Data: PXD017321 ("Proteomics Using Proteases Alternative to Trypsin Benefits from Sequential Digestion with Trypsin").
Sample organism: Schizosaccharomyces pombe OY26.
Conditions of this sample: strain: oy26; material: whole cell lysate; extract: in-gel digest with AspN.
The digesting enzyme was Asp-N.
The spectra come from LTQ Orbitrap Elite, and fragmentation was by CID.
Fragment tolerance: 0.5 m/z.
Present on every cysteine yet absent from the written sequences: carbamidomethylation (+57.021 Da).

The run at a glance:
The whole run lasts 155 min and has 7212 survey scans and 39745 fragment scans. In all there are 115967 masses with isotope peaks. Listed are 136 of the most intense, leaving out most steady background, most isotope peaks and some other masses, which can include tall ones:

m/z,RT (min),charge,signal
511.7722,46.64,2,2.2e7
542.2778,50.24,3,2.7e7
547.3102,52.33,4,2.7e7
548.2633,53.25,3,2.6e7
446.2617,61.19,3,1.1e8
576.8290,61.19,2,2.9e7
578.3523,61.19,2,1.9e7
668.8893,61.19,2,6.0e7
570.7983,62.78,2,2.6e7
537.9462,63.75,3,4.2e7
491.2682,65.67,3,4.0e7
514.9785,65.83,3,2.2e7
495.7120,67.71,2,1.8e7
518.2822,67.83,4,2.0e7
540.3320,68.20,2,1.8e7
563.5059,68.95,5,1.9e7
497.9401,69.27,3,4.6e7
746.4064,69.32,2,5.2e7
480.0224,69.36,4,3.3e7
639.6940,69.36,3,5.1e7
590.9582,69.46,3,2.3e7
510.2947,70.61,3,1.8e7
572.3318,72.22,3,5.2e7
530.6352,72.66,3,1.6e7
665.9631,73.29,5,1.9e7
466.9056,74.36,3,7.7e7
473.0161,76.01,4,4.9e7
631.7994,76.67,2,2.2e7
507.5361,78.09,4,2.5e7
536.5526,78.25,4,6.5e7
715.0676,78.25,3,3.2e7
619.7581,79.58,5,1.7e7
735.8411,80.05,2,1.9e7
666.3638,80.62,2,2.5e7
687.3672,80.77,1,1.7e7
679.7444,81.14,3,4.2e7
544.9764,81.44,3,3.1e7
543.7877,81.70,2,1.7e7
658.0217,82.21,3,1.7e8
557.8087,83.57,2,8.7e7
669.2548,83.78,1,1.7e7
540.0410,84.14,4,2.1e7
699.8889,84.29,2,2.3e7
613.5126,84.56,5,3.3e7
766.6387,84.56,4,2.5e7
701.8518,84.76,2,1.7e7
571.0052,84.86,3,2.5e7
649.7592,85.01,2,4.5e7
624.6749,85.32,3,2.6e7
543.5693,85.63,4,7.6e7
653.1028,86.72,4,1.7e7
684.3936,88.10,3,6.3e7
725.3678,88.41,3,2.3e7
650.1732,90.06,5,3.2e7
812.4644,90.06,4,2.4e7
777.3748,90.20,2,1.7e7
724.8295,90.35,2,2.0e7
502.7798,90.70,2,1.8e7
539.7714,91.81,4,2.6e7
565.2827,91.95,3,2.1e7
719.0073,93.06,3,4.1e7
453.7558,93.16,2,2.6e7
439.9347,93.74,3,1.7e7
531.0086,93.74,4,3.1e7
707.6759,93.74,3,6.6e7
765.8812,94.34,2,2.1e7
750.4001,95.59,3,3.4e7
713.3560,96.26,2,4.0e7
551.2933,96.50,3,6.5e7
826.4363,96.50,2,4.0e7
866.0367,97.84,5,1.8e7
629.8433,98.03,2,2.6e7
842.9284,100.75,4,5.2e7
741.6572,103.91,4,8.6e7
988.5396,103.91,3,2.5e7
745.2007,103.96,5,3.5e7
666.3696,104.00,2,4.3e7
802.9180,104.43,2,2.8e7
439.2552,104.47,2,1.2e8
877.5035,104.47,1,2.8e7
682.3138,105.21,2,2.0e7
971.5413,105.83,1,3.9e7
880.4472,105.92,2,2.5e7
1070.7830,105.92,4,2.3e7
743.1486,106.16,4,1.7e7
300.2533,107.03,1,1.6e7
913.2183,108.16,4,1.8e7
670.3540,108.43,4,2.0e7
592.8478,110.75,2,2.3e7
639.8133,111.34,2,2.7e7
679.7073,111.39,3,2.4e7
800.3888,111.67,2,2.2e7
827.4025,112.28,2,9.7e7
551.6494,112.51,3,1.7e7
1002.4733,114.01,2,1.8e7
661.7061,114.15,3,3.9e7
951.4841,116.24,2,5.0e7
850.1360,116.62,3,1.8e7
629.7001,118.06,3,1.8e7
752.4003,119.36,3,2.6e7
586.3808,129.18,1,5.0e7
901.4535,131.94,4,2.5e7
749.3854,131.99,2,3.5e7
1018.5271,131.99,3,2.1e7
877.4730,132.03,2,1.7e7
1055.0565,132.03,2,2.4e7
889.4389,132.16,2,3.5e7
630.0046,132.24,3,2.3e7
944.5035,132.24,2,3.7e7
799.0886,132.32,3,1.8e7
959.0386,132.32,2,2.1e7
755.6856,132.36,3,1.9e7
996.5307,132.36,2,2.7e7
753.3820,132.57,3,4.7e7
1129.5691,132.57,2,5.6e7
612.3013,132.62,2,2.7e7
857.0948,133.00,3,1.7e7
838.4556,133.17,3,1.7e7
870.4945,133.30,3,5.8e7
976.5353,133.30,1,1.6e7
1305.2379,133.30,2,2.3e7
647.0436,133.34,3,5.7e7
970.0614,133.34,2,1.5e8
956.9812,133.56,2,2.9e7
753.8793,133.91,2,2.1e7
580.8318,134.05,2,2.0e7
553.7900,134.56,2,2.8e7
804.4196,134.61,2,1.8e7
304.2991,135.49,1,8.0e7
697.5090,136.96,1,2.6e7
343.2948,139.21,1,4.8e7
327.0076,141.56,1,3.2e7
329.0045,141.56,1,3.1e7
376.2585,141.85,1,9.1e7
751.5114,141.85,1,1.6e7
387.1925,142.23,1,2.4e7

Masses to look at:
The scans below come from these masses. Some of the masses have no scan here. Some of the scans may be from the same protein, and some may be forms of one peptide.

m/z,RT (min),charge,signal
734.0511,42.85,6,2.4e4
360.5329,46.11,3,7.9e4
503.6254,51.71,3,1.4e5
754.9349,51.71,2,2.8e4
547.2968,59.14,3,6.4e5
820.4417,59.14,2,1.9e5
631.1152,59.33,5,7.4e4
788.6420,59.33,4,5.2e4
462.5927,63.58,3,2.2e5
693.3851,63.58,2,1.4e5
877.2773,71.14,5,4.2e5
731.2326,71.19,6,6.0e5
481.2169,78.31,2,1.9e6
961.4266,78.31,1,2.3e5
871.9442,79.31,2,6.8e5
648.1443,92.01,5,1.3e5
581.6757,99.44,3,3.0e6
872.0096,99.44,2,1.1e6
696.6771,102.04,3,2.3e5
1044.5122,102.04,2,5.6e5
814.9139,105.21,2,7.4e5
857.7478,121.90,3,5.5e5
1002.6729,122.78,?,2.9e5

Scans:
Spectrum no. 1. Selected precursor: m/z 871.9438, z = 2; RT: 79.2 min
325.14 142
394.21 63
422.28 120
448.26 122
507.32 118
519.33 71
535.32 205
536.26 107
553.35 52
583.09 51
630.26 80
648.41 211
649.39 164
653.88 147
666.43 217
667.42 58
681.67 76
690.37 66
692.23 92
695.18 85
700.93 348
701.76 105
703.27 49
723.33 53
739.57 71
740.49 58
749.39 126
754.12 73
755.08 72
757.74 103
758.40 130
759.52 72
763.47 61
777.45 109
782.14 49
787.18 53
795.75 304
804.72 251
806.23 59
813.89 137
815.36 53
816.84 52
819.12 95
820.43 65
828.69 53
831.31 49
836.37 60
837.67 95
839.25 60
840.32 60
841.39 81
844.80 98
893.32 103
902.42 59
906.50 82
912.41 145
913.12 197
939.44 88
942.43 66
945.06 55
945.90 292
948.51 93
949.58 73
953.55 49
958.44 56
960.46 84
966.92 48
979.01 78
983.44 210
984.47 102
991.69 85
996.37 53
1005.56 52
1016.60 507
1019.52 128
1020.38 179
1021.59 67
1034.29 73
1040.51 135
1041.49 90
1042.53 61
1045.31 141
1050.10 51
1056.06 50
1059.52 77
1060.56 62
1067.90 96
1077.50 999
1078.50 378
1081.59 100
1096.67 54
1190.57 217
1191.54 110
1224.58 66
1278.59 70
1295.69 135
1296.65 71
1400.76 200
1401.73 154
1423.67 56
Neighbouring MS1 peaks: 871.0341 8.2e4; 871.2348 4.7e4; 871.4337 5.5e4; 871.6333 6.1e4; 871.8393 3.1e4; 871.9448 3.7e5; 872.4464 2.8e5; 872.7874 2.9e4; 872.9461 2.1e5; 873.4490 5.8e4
Ions assigned:
- 448.26: y4
- 519.33: y5
- 777.45: y7
- 906.50: y8
- 1020.38: y9
- 1077.50: y10
- 1190.57: y11
- 1400.76: y13
- 700.93: y13++
- 553.35: b5
- 666.43: b6
- 723.33: b7
- 1224.58: b11
- 1295.69: b12
- 1423.67: b13
- 1059.52: y10-H2O
- 325.14: b3-H2O
- 422.28: b4-H2O
- 535.32: b5-H2O
- 820.43: b8-NH3
- 948.51: b9-H2O
- 1278.59: b12-NH3
- 648.41: y6 or b6-H2O
- 667.42: b6 13C
- 1078.50: y10 13C
- 1191.54: y11 13C
- 1296.65: b12 13C
- 1401.73: y13 13C
Assignment: EVNPLLGNEEEAKTTV (99%)
From: Arginase (aru1, Q10066)

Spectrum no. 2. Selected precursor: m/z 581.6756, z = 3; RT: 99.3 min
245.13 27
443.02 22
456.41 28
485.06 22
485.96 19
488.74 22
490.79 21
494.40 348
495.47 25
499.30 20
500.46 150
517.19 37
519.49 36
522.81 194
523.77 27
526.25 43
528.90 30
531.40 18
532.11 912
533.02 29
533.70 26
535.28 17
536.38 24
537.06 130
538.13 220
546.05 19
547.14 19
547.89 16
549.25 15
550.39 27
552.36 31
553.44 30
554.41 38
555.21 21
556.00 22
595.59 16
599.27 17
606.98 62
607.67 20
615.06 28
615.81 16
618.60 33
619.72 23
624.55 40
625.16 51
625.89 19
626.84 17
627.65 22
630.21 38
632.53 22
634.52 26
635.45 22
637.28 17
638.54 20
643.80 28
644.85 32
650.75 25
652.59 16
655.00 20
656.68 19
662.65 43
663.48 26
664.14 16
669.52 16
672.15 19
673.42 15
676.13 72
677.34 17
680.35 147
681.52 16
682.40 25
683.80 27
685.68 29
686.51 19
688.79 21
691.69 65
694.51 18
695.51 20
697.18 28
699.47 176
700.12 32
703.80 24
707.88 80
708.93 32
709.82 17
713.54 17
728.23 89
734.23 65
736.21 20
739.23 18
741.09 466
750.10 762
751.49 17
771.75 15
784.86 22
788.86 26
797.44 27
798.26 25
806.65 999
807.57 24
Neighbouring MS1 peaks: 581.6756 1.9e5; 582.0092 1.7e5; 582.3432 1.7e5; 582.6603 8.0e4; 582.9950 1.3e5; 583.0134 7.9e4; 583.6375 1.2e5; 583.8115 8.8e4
Ions assigned:
- 245.13: y2
- 699.47: b13++
- 750.10: b14++
- 500.46: b14+++
- 806.65: b15++
- 538.13: b15+++
- 741.09: b14-H2O++
- 494.40: y9++ or b14-H2O+++
Assignment: DLARSIVRTSLGQTLL (99%)
From: Arginase (aru1, Q10066)

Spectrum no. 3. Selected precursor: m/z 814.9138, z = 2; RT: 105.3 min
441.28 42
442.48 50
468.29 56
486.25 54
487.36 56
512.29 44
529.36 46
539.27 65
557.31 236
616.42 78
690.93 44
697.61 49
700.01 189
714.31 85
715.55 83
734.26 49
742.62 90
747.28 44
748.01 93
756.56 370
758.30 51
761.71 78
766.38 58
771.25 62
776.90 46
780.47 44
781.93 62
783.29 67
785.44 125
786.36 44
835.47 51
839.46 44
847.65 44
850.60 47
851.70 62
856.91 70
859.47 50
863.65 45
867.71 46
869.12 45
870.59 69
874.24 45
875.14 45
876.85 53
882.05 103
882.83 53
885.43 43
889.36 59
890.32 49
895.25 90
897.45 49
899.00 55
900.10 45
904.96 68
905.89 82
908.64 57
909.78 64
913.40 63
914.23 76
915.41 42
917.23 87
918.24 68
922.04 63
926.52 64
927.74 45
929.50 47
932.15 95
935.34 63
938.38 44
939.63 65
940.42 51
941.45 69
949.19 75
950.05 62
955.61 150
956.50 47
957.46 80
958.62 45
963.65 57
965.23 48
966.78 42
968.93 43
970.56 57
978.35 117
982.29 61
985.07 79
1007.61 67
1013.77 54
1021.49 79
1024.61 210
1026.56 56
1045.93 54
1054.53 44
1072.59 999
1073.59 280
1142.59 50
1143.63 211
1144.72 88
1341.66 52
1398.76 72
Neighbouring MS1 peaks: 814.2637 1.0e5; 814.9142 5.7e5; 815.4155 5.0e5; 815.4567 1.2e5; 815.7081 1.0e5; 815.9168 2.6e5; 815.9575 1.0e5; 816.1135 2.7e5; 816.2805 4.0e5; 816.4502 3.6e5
Ions assigned:
- 487.36: y5
- 616.42: y6
- 1072.59: y10
- 1143.63: y11
- 486.25: b5
- 557.31: b6
- 1142.59: b11
- 1341.66: b13
- 1398.76: b14
- 700.01: b14++
- 756.56: b15++
- 957.46: y9-H2O
- 468.29: b5-H2O
- 539.27: b6-H2O
- 529.36: a6
- 1073.59: y10 13C
- 1144.72: y11 13C
Assignment: DGAELAPEMVEKAGLV (99%)
From: Arginase (aru1, Q10066)

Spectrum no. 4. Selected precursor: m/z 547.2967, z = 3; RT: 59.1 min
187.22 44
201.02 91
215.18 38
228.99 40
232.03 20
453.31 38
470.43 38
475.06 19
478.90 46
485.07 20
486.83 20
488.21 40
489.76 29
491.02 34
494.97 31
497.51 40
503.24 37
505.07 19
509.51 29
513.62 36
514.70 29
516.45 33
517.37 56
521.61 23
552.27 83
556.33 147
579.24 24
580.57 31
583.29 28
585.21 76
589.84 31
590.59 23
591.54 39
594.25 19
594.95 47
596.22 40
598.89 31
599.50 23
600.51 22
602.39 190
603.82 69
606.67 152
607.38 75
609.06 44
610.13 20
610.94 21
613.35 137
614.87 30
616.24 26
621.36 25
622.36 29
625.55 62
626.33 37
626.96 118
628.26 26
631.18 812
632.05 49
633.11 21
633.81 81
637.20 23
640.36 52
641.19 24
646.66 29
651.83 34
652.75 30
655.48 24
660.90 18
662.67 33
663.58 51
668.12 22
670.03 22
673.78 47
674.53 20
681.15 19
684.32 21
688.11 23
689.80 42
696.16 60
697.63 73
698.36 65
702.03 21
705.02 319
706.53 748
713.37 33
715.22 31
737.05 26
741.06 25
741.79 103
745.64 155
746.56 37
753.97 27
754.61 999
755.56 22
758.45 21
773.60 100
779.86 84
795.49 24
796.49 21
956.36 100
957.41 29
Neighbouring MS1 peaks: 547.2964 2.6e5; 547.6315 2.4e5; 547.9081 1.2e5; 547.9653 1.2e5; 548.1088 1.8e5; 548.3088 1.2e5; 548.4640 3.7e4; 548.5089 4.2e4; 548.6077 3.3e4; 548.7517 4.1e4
Ions assigned:
- 556.33: y5
- 684.32: y6
- 706.53: y12++
- 713.37: b6
- 956.36: b8
- 705.02: b12++
- 754.61: b13++
- 745.64: b13-H2O++
- 201.02: a2
- 957.41: b8 13C
Assignment: DLSQRINEKPQVVN (99%)
From: Multiprotein-bridging factor 1 (mbf1, O94700)

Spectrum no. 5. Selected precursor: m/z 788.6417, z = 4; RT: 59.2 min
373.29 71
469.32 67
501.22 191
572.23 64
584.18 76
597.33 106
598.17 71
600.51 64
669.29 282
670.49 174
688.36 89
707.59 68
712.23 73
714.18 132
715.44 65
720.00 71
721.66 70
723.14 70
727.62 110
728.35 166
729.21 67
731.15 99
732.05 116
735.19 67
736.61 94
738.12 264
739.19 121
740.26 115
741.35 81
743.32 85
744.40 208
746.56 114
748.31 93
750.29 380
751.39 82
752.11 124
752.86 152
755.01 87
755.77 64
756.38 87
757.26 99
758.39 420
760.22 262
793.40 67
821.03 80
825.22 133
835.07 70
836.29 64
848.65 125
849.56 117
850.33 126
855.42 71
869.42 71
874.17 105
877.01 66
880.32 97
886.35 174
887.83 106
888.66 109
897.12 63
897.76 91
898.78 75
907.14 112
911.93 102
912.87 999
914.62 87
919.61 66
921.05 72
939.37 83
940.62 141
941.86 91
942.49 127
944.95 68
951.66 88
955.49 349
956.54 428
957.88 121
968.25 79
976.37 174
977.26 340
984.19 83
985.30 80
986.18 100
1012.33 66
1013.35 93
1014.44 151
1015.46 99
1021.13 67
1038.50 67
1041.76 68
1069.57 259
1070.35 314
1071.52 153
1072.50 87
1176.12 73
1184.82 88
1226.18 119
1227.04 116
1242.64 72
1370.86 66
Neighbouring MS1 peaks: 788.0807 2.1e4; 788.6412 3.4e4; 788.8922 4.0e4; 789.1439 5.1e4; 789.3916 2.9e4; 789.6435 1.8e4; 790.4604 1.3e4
Ions assigned:
- 855.42: y9
- 942.49: y10
- 907.14: y18++
- 955.49: y19++
- 1021.13: y20++
- 1069.57: y21++
- 757.26: b7
- 886.35: b8
- 1014.44: b9
- 1242.64: b11
- 848.65: b16++
- 912.87: b17++
- 977.26: b18++
- 1184.82: b22++
- 1370.86: b26++
- 669.29: y7-H2O
- 750.29: y22-H2O+++
- 869.42: b8-NH3
- 1015.46: b9 13C
Assignment: DSSKPIEEKPMPDLGAEQKESAPSSTKPAP (98%)
From: Probable dihydrolipoyllysine-residue succinyltransferase component of 2-oxoglutarate dehydrogenase complex, mitochondrial (kgd2, O94681)

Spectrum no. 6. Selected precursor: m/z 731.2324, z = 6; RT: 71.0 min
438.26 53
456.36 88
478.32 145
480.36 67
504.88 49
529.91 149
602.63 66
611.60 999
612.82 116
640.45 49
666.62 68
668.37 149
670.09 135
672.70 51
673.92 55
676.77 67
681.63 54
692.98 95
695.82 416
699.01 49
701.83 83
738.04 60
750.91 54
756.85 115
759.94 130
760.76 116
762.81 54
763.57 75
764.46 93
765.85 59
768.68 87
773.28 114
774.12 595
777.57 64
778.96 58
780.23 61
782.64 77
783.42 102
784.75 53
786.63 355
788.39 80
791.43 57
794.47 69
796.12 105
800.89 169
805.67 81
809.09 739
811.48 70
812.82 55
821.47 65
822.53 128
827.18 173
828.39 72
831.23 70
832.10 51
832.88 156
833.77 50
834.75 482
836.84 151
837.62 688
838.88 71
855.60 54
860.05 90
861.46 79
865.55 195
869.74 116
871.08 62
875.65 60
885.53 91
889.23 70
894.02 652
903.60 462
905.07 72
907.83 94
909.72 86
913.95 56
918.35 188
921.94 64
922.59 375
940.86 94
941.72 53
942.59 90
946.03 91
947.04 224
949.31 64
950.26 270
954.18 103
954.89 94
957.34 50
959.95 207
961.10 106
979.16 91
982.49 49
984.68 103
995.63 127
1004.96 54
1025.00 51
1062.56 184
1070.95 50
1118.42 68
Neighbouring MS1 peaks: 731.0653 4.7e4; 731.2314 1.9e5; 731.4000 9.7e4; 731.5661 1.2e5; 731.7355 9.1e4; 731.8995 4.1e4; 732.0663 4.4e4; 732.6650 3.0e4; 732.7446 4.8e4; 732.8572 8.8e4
Ions assigned:
- 774.12: y13++
- 456.36: b4
- 811.48: b7
- 827.18: b14++
- 903.60: b24+++ or y15++
Assignment: DVKLIQNPEFKSRPSKEGPNQALMKNPLYVSN(deam)VTRQVR (50%) / DVKLIQNPEFKSRPSKEGPNQALMKN(deam)PLYVSNVTRQVR (20%) / DVKLIQNPEFKSRPSKEGPNQALMKNPLYVSNVTRQ(deam)VR (15%) / DVKLIQNPEFKSRPSKEGPNQALMKNPLYVSNVTRQVR picked at isotope +1 (10%)
Deamidation and a 13C precursor both add about 1 Da.
From: Arginase (aru1, Q10066)

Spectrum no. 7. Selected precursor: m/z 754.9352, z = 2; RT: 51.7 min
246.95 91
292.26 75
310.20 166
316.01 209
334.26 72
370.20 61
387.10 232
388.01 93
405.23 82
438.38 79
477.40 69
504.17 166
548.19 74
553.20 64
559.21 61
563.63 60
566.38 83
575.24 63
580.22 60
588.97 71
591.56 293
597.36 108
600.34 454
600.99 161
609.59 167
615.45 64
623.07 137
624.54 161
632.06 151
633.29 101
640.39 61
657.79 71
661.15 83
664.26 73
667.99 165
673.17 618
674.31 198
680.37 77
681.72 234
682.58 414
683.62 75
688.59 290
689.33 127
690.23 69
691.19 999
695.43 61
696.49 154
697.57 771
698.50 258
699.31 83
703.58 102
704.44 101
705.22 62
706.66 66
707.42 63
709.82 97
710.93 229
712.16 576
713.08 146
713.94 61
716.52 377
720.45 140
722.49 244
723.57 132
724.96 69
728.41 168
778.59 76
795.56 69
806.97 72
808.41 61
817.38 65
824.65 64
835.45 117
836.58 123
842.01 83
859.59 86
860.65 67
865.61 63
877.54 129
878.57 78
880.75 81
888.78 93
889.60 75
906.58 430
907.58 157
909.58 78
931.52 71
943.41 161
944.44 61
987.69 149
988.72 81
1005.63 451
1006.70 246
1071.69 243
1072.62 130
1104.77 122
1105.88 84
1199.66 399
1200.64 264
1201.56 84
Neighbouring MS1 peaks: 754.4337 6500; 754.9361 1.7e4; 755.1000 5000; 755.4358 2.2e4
Ions assigned:
- 310.20: y2
- 438.38: y3
- 566.38: y4
- 722.49: y5
- 835.45: y6
- 906.58: y7
- 1005.63: y8
- 1104.77: y9
- 632.06: y11++
- 697.57: y12++
- 246.95: b2
- 405.23: b4
- 504.17: b5
- 943.41: b9
- 1071.69: b10
- 1199.66: b11
- 600.34: b11++
- 316.01: b3-H2O
- 387.10: b4-H2O
- 575.24: a6
- 723.57: y5 13C
- 907.58: y7 13C
- 944.44: b9 13C
- 1006.70: y8 13C
- 1072.62: b10 13C
- 1105.88: y9 13C
- 1200.64: b11 13C
Assignment: DMSAVVALRKKYK (99%)
From: Probable dihydrolipoyllysine-residue succinyltransferase component of 2-oxoglutarate dehydrogenase complex, mitochondrial (kgd2, O94681)

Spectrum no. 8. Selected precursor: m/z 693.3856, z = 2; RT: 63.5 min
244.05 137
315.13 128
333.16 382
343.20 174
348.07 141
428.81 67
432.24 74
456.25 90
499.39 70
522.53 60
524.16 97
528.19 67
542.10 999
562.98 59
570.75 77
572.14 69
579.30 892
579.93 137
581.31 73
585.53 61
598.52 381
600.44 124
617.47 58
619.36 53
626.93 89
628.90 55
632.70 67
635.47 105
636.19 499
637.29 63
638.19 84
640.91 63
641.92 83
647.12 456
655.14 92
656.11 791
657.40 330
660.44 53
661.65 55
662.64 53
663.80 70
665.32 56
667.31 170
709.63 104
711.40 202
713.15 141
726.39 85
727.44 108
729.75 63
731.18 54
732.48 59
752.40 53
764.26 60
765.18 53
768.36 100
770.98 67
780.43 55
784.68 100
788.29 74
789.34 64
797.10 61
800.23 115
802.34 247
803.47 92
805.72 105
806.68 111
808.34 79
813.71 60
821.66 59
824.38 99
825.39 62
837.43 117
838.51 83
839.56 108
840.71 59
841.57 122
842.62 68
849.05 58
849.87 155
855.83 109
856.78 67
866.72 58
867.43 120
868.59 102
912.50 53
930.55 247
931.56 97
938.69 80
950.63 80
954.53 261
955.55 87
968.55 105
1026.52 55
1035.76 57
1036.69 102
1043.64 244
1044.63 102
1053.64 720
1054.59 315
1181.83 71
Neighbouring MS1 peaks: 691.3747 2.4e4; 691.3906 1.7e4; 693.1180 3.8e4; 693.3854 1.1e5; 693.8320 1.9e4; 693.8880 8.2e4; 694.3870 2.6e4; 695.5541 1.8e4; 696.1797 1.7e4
Ions assigned:
- 333.16: y3
- 432.24: y4
- 802.34: y7
- 930.55: y8
- 1043.64: y9
- 600.44: y11++
- 636.19: y12++
- 244.05: b3
- 343.20: b4
- 456.25: b5
- 841.57: b8
- 954.53: b9
- 1053.64: b10
- 656.11: b12++
- 912.50: y8-H2O
- 1026.52: y9-NH3
- 824.38: b8-NH3
- 315.13: a4 or y3-H2O
- 803.47: y7 13C
- 825.39: b8-NH3 13C
- 842.62: b8 13C
- 931.56: y8 13C
- 955.55: b9 13C
- 1044.63: y9 13C
- 1054.59: b10 13C
Assignment: DAGVLKEQLVKEG (99%)
From: Probable dihydrolipoyllysine-residue succinyltransferase component of 2-oxoglutarate dehydrogenase complex, mitochondrial (kgd2, O94681)

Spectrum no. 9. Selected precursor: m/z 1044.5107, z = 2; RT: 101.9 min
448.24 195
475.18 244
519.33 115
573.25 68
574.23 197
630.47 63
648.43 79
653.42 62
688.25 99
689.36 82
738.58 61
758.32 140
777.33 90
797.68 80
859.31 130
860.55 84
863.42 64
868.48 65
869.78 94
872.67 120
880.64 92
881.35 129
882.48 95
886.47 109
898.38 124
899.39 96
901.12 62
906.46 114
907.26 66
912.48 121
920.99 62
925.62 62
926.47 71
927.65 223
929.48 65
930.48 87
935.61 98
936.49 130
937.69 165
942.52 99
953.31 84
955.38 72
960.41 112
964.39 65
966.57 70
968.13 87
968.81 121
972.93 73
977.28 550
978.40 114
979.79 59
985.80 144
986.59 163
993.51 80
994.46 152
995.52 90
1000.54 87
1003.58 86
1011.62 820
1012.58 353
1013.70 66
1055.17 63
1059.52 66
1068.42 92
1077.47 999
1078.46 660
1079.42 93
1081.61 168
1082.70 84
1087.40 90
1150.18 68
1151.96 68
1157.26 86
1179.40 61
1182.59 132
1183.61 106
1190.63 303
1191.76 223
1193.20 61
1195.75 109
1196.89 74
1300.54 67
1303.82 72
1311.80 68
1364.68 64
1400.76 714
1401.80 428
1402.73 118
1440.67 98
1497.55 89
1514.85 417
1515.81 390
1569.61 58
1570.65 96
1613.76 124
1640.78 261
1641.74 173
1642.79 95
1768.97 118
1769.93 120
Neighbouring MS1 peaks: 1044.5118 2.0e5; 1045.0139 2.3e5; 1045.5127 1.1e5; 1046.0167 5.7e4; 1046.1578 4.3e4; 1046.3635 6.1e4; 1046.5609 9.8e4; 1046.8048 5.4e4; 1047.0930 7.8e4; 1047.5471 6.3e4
Compared with scan 1, the neutral mass is about 345.13 Da heavier. Shared peaks include scan 1's y4, y5, y7, y8, y10, y11 and y13. Shifted by that mass: that scan's b5 to 898.38 (b8 here), b6 to 1011.62 (b9 here), b7 to 1068.42 (b10 here), b11 to 1569.61 (b14 here), b12 to 1640.78 (b15 here).
Ions assigned:
- 448.24: y4
- 519.33: y5
- 648.43: y6
- 777.33: y7
- 906.46: y8
- 1077.47: y10
- 1190.63: y11
- 1303.82: y12
- 1400.76: y13
- 1514.85: y14
- 1613.76: y15
- 937.69: y17++
- 475.18: b4
- 574.23: b5
- 688.25: b6
- 898.38: b8
- 1011.62: b9
- 1068.42: b10
- 1182.59: b11
- 1311.80: b12
- 1440.67: b13
- 1569.61: b14
- 1640.78: b15
- 1768.97: b16
- 935.61: b17++
- 630.47: y6-H2O
- 1059.52: y10-H2O
- 881.35: b8-NH3
- 993.51: b9-H2O
- 994.46: b9-NH3
- 995.52: b9-NH3 13C
- 1012.58: b9 13C
- 1078.46: y10 13C
- 1183.61: b11 13C
- 1191.76: y11 13C
- 1401.80: y13 13C
- 1515.81: y14 13C
- 1641.74: b15 13C
- 1769.93: b16 13C
Assignment: DVMEVNPLLGNEEEAKTTV (99%)
From: Arginase (aru1, Q10066)

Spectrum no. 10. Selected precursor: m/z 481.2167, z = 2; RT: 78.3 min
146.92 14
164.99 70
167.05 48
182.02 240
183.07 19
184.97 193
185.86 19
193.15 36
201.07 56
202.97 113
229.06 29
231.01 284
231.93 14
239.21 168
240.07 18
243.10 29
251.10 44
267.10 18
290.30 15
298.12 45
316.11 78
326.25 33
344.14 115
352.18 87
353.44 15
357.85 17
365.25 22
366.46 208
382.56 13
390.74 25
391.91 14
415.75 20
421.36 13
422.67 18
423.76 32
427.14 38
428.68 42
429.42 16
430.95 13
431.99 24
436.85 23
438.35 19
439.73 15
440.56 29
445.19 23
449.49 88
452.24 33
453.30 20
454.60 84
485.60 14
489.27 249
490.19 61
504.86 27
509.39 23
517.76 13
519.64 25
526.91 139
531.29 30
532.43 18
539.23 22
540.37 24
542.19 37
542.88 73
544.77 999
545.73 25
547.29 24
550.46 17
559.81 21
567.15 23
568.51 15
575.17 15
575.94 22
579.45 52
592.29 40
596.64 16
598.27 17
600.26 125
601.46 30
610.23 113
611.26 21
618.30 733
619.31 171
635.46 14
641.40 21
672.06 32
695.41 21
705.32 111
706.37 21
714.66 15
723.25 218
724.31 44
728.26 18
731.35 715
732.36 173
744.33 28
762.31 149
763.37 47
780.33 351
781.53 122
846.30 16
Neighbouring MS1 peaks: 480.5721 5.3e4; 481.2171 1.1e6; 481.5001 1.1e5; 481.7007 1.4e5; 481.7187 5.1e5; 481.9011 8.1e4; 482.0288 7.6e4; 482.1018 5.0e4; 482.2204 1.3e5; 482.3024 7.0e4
Ions assigned:
- 182.02: y1
- 239.21: y2
- 352.18: y3
- 489.27: y4
- 618.30: y5
- 731.35: y6
- 366.46: y6++
- 231.01: b2
- 344.14: b3
- 610.23: b5
- 723.25: b6
- 780.33: b7
- 600.26: y5-H2O
- 592.29: b5-H2O
- 705.32: b6-H2O
- 762.31: b7-H2O
- 202.97: a2
- 316.11: a3
- 445.19: a4
- 490.19: y4 13C
- 611.26: b5 13C
- 619.31: y5 13C
- 706.37: b6-H2O 13C
- 724.31: b6 13C
- 732.36: y6 13C
- 763.37: b7-H2O 13C
- 781.53: b7 13C
Assignment: DDLEHLGY (99%)
From: Arginase (aru1, Q10066)

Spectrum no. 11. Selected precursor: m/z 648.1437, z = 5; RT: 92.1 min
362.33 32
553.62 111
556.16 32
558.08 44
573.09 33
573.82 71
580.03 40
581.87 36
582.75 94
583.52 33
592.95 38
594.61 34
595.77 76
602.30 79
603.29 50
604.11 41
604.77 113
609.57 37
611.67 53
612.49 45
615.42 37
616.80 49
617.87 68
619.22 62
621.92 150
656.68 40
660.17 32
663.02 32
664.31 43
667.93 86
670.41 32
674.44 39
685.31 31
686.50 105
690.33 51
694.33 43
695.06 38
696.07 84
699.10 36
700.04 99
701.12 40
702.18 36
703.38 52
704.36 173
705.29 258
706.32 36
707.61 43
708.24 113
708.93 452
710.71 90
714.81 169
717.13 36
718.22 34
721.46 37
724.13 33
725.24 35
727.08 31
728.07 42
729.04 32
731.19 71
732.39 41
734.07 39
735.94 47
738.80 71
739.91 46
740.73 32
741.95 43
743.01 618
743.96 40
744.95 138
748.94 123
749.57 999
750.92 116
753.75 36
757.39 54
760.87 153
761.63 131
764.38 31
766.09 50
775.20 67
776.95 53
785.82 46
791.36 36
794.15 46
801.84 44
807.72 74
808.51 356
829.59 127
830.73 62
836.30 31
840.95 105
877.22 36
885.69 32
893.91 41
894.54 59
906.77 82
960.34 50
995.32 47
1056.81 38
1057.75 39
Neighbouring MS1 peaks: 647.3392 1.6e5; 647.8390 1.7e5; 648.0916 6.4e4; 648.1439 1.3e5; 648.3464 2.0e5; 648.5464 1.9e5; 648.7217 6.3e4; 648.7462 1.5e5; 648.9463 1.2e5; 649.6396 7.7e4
Ions assigned:
- 602.30: y5
- 704.36: y12++
- 760.87: y13++
- 829.59: y14++
- 553.62: y14+++
- 743.01: b20+++
Assignment: DKYGIGRVVEMAMEHINPGKRRPVHLSF (90%)
From: Arginase (aru1, Q10066)

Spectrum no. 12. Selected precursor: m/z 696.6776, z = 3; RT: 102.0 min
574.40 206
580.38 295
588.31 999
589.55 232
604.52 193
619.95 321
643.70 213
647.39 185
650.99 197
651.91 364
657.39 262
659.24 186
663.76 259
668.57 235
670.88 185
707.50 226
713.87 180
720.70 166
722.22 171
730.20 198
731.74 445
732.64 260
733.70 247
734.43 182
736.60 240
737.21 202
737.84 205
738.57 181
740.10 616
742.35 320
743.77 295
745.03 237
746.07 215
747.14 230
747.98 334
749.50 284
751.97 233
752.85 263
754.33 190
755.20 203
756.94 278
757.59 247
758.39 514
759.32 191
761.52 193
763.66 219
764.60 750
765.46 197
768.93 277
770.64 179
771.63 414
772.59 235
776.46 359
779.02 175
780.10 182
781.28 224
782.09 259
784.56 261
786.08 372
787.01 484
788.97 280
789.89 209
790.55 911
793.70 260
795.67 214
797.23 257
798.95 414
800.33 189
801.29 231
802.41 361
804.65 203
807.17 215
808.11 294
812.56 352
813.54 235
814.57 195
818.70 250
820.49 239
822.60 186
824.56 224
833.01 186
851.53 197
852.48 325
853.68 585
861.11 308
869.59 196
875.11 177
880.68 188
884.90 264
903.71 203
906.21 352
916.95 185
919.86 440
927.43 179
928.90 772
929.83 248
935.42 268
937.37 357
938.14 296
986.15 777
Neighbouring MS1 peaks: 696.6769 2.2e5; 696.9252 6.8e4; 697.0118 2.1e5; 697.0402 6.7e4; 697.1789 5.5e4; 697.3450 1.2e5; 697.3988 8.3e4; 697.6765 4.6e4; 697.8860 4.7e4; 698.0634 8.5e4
Ions assigned:
- 906.21: y8
- 937.37: y17++
- 986.15: b18++
Assignment: DVMEVNPLLGNEEEAKTTV (90%)
From: Arginase (aru1, Q10066)

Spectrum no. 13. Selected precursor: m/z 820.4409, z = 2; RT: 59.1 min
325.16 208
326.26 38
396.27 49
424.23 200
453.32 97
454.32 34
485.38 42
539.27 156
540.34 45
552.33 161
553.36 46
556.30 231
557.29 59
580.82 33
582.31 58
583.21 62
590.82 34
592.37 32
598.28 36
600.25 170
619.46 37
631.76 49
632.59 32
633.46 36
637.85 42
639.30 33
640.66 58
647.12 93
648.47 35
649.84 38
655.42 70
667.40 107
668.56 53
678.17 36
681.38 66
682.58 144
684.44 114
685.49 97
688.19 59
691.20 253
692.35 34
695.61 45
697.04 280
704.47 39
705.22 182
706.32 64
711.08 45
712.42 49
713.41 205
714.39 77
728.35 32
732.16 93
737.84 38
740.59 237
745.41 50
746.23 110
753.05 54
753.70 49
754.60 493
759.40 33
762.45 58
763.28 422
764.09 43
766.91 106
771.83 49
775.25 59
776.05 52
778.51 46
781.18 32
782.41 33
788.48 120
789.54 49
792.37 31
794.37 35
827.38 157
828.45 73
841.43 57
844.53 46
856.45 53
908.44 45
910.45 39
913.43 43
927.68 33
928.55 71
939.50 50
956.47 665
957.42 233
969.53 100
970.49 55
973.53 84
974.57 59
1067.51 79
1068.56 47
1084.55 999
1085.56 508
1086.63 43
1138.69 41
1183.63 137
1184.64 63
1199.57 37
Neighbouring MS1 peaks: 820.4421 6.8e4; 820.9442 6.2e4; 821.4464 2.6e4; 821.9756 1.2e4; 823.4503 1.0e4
The same neutral mass as scan 4, in a different charge state and at about the same time. The peaks in common include that scan's b6, b8, b13++, y5 and y6.
Ions assigned:
- 556.30: y5
- 684.44: y6
- 763.28: y13++
- 600.25: b5
- 713.41: b6
- 827.38: b7
- 956.47: b8
- 1084.55: b9
- 754.60: b13++
- 539.27: y5-NH3
- 667.40: y6-NH3
- 910.45: y8-NH3
- 582.31: b5-H2O
- 583.21: b5-NH3
- 939.50: b8-NH3
- 1067.51: b9-NH3
- 540.34: y5-NH3 13C
- 557.29: y5 13C
- 668.56: y6-NH3 13C
- 714.39: b6 13C
- 828.45: b7 13C
- 957.42: b8 13C
- 1068.56: b9-NH3 13C
- 1085.56: b9 13C
Assignment: DLSQRINEKPQVVN (99%)
From: Multiprotein-bridging factor 1 (mbf1, O94700)

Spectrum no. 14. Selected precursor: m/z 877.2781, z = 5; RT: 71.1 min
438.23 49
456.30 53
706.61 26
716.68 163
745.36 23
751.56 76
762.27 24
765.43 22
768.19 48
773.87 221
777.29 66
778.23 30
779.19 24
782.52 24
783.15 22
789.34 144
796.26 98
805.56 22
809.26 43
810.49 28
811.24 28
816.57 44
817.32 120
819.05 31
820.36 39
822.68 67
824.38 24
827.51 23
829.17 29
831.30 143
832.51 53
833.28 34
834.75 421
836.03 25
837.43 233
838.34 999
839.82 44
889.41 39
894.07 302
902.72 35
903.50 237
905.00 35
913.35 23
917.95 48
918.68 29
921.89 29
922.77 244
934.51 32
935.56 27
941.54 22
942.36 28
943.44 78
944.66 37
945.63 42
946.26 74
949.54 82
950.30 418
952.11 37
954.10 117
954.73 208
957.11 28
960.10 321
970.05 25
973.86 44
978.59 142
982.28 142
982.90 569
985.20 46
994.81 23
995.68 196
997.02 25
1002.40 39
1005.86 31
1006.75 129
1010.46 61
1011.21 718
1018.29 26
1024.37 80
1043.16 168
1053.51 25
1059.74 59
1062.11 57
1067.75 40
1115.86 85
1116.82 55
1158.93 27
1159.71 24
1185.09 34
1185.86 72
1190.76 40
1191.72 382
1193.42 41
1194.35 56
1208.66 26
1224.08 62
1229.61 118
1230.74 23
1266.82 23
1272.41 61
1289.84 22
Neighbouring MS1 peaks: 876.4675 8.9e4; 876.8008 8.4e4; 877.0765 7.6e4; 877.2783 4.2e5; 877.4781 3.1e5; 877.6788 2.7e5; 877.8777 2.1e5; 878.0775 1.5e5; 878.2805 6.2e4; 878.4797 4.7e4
Ions assigned:
- 716.68: y12++
- 773.87: y13++
- 838.34: y14++
- 960.10: y16++
- 796.26: y21+++
- 1024.37: y27+++
- 1191.72: y31+++
- 1229.61: y32+++
- 456.30: b4
- 903.50: y15++ or b24+++
- 995.68: y17++ or y26+++
Assignment: DVKLIQNPEFKSRPSKEGPNQALMKN(deam)PLYVSNVTRQVR (55%) / DVKLIQNPEFKSRPSKEGPNQALMKNPLYVSNVTRQVR picked at isotope +1 (20%) / DVKLIQNPEFKSRPSKEGPNQALMKNPLYVSN(deam)VTRQVR (5%) / DVKLIQNPEFKSRPSKEGPNQALMKNPLYVSNVTRQ(deam)VR (5%)
From: Arginase (aru1, Q10066)

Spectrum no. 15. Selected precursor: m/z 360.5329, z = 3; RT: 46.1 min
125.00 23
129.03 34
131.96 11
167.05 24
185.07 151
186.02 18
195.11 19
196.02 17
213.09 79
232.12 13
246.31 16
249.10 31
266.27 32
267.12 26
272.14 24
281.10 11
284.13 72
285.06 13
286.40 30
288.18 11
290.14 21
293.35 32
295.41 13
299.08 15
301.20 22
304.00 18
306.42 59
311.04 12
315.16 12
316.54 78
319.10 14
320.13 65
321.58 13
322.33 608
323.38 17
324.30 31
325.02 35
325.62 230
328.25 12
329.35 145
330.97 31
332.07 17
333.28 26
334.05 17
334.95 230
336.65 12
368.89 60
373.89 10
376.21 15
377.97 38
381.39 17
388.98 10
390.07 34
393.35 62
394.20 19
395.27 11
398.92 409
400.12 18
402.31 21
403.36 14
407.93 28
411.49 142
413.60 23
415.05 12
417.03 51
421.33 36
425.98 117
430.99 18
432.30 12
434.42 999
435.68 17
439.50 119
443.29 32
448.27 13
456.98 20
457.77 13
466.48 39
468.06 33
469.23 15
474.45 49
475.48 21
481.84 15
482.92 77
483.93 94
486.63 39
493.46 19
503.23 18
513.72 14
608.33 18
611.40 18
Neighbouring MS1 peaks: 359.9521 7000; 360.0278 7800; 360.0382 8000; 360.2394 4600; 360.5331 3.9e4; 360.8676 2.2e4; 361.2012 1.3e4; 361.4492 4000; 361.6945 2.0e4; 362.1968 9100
Ions assigned:
- 398.92: y7++
- 434.42: y8++
- 322.33: y9+++
- 213.09: b2
- 284.13: b3
- 185.07: a2
Assignment: DPAGQHLTKI (99%)
From: Multiprotein-bridging factor 1 (mbf1, O94700)

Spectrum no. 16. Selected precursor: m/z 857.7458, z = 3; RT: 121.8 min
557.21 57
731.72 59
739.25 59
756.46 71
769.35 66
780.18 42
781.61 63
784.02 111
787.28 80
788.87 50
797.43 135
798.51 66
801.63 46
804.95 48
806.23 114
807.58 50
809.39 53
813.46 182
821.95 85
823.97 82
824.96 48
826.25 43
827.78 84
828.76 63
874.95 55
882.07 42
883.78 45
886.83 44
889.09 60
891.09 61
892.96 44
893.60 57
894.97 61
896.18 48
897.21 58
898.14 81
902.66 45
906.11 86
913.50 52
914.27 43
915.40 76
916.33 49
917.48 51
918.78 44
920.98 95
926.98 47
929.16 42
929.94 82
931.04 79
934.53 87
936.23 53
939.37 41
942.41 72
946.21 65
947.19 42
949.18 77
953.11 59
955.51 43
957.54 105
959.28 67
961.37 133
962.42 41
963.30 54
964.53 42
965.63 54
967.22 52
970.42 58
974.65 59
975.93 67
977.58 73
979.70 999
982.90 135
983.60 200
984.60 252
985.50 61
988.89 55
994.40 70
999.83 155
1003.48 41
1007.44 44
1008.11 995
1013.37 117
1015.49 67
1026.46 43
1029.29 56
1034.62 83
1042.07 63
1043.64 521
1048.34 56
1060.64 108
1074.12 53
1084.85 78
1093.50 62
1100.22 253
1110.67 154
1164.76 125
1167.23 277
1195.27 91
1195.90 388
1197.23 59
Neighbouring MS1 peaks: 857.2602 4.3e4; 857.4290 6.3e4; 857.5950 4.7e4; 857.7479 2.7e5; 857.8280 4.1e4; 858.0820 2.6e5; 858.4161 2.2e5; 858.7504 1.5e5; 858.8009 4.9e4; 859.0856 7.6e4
Ions assigned:
- 961.37: y8
- 1060.64: y9
- 1008.11: y18++
- 1043.64: y19++
- 1100.22: y20++
- 1164.76: y21++
- 557.21: b6
- 1013.37: b10
- 806.23: b16++
- 920.98: b18++
- 1110.67: b21++
- 1167.23: b22++
- 1195.90: b23++
- 1034.62: y19-H2O++
- 962.42: y8 13C
Assignment: DGAELAPEMVEKAGLVDDLEHLGY (99%)
From: Arginase (aru1, Q10066)

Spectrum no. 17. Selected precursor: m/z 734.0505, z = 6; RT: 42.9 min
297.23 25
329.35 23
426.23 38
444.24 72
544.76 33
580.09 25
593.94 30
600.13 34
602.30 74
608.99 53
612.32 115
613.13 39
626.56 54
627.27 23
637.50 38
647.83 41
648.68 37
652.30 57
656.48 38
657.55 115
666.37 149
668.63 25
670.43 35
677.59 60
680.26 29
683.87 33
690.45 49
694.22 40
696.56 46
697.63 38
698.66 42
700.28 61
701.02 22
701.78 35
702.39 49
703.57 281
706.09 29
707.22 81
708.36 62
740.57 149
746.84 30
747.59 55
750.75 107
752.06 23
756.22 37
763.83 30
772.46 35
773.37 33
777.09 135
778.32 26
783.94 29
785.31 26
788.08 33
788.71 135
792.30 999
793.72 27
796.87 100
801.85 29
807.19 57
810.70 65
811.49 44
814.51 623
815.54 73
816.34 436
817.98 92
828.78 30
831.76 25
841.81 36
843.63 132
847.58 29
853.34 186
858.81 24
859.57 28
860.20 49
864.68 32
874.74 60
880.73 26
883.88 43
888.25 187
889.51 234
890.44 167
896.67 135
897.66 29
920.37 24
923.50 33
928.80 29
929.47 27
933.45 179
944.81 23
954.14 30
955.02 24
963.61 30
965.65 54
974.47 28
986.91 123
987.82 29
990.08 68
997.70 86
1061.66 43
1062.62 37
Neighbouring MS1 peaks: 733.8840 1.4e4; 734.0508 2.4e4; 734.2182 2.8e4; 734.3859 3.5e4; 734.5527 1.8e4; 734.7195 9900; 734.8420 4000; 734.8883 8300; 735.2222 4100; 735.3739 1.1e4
Ions assigned:
- 923.50: y8
- 777.09: y14++
- 889.51: y16++
- 750.75: y20+++
- 986.91: y27+++
- 444.24: b4
- 670.43: b6
- 657.55: b12++
Assignment: DAKEPEFSSPKPKPAKSEPVKQSKPKATETARPSSFSRNE picked at isotope +1 (90%) / DAKEPEFSSPKPKPAKSEPVKQ(deam)SKPKATETARPSSFSRNE (5%)
Deamidation and a 13C precursor both add about 1 Da.
From: Probable dihydrolipoyllysine-residue succinyltransferase component of 2-oxoglutarate dehydrogenase complex, mitochondrial (kgd2, O94681)

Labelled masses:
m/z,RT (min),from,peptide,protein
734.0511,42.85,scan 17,DAKEPEFSSPKPKPAKSEPVKQSKPKATETARPSSFSRNE picked at isotope +1,kgd2
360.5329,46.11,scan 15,DPAGQHLTKI,mbf1
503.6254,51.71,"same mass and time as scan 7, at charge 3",DMSAVVALRKKYK,kgd2
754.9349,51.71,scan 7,DMSAVVALRKKYK,kgd2
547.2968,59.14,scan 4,DLSQRINEKPQVVN,mbf1
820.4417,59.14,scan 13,DLSQRINEKPQVVN,mbf1
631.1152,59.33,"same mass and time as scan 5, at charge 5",DSSKPIEEKPMPDLGAEQKESAPSSTKPAP,kgd2
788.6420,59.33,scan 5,DSSKPIEEKPMPDLGAEQKESAPSSTKPAP,kgd2
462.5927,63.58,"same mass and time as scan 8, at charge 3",DAGVLKEQLVKEG,kgd2
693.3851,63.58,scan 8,DAGVLKEQLVKEG,kgd2
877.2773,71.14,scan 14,DVKLIQNPEFKSRPSKEGPNQALMKN(deam)PLYVSNVTRQVR (modification uncertain),aru1
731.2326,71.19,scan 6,DVKLIQNPEFKSRPSKEGPNQALMKNPLYVSN(deam)VTRQVR (uncertain),aru1
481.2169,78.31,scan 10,DDLEHLGY,aru1
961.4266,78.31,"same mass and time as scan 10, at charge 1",DDLEHLGY,aru1
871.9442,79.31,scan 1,EVNPLLGNEEEAKTTV,aru1
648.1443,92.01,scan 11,DKYGIGRVVEMAMEHINPGKRRPVHLSF,aru1
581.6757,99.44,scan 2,DLARSIVRTSLGQTLL,aru1
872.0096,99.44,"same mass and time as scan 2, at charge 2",DLARSIVRTSLGQTLL,aru1
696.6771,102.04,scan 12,DVMEVNPLLGNEEEAKTTV,aru1
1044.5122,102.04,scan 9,DVMEVNPLLGNEEEAKTTV,aru1
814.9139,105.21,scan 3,DGAELAPEMVEKAGLV,aru1
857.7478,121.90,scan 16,DGAELAPEMVEKAGLVDDLEHLGY,aru1
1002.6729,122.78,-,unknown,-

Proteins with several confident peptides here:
- Scans 1, 2, 3, 6, 9, 10, 11, 12, 14 and 16: 8 peptides of Arginase (aru1, Q10066). These scans cover residues 38-99, 219-246 and 289-323 of its 323 residues.
- Scans 4, 13 and 15: 2 peptides of Multiprotein-bridging factor 1 (mbf1, O94700). These scans cover residues 53-62 and 95-108 of its 148 residues.
- Scans 5, 7, 8 and 17: 4 peptides of Probable dihydrolipoyllysine-residue succinyltransferase component of 2-oxoglutarate dehydrogenase complex, mitochondrial (kgd2, O94681). These scans cover residues 92-104, 151-220 and 253-265 of its 452 residues.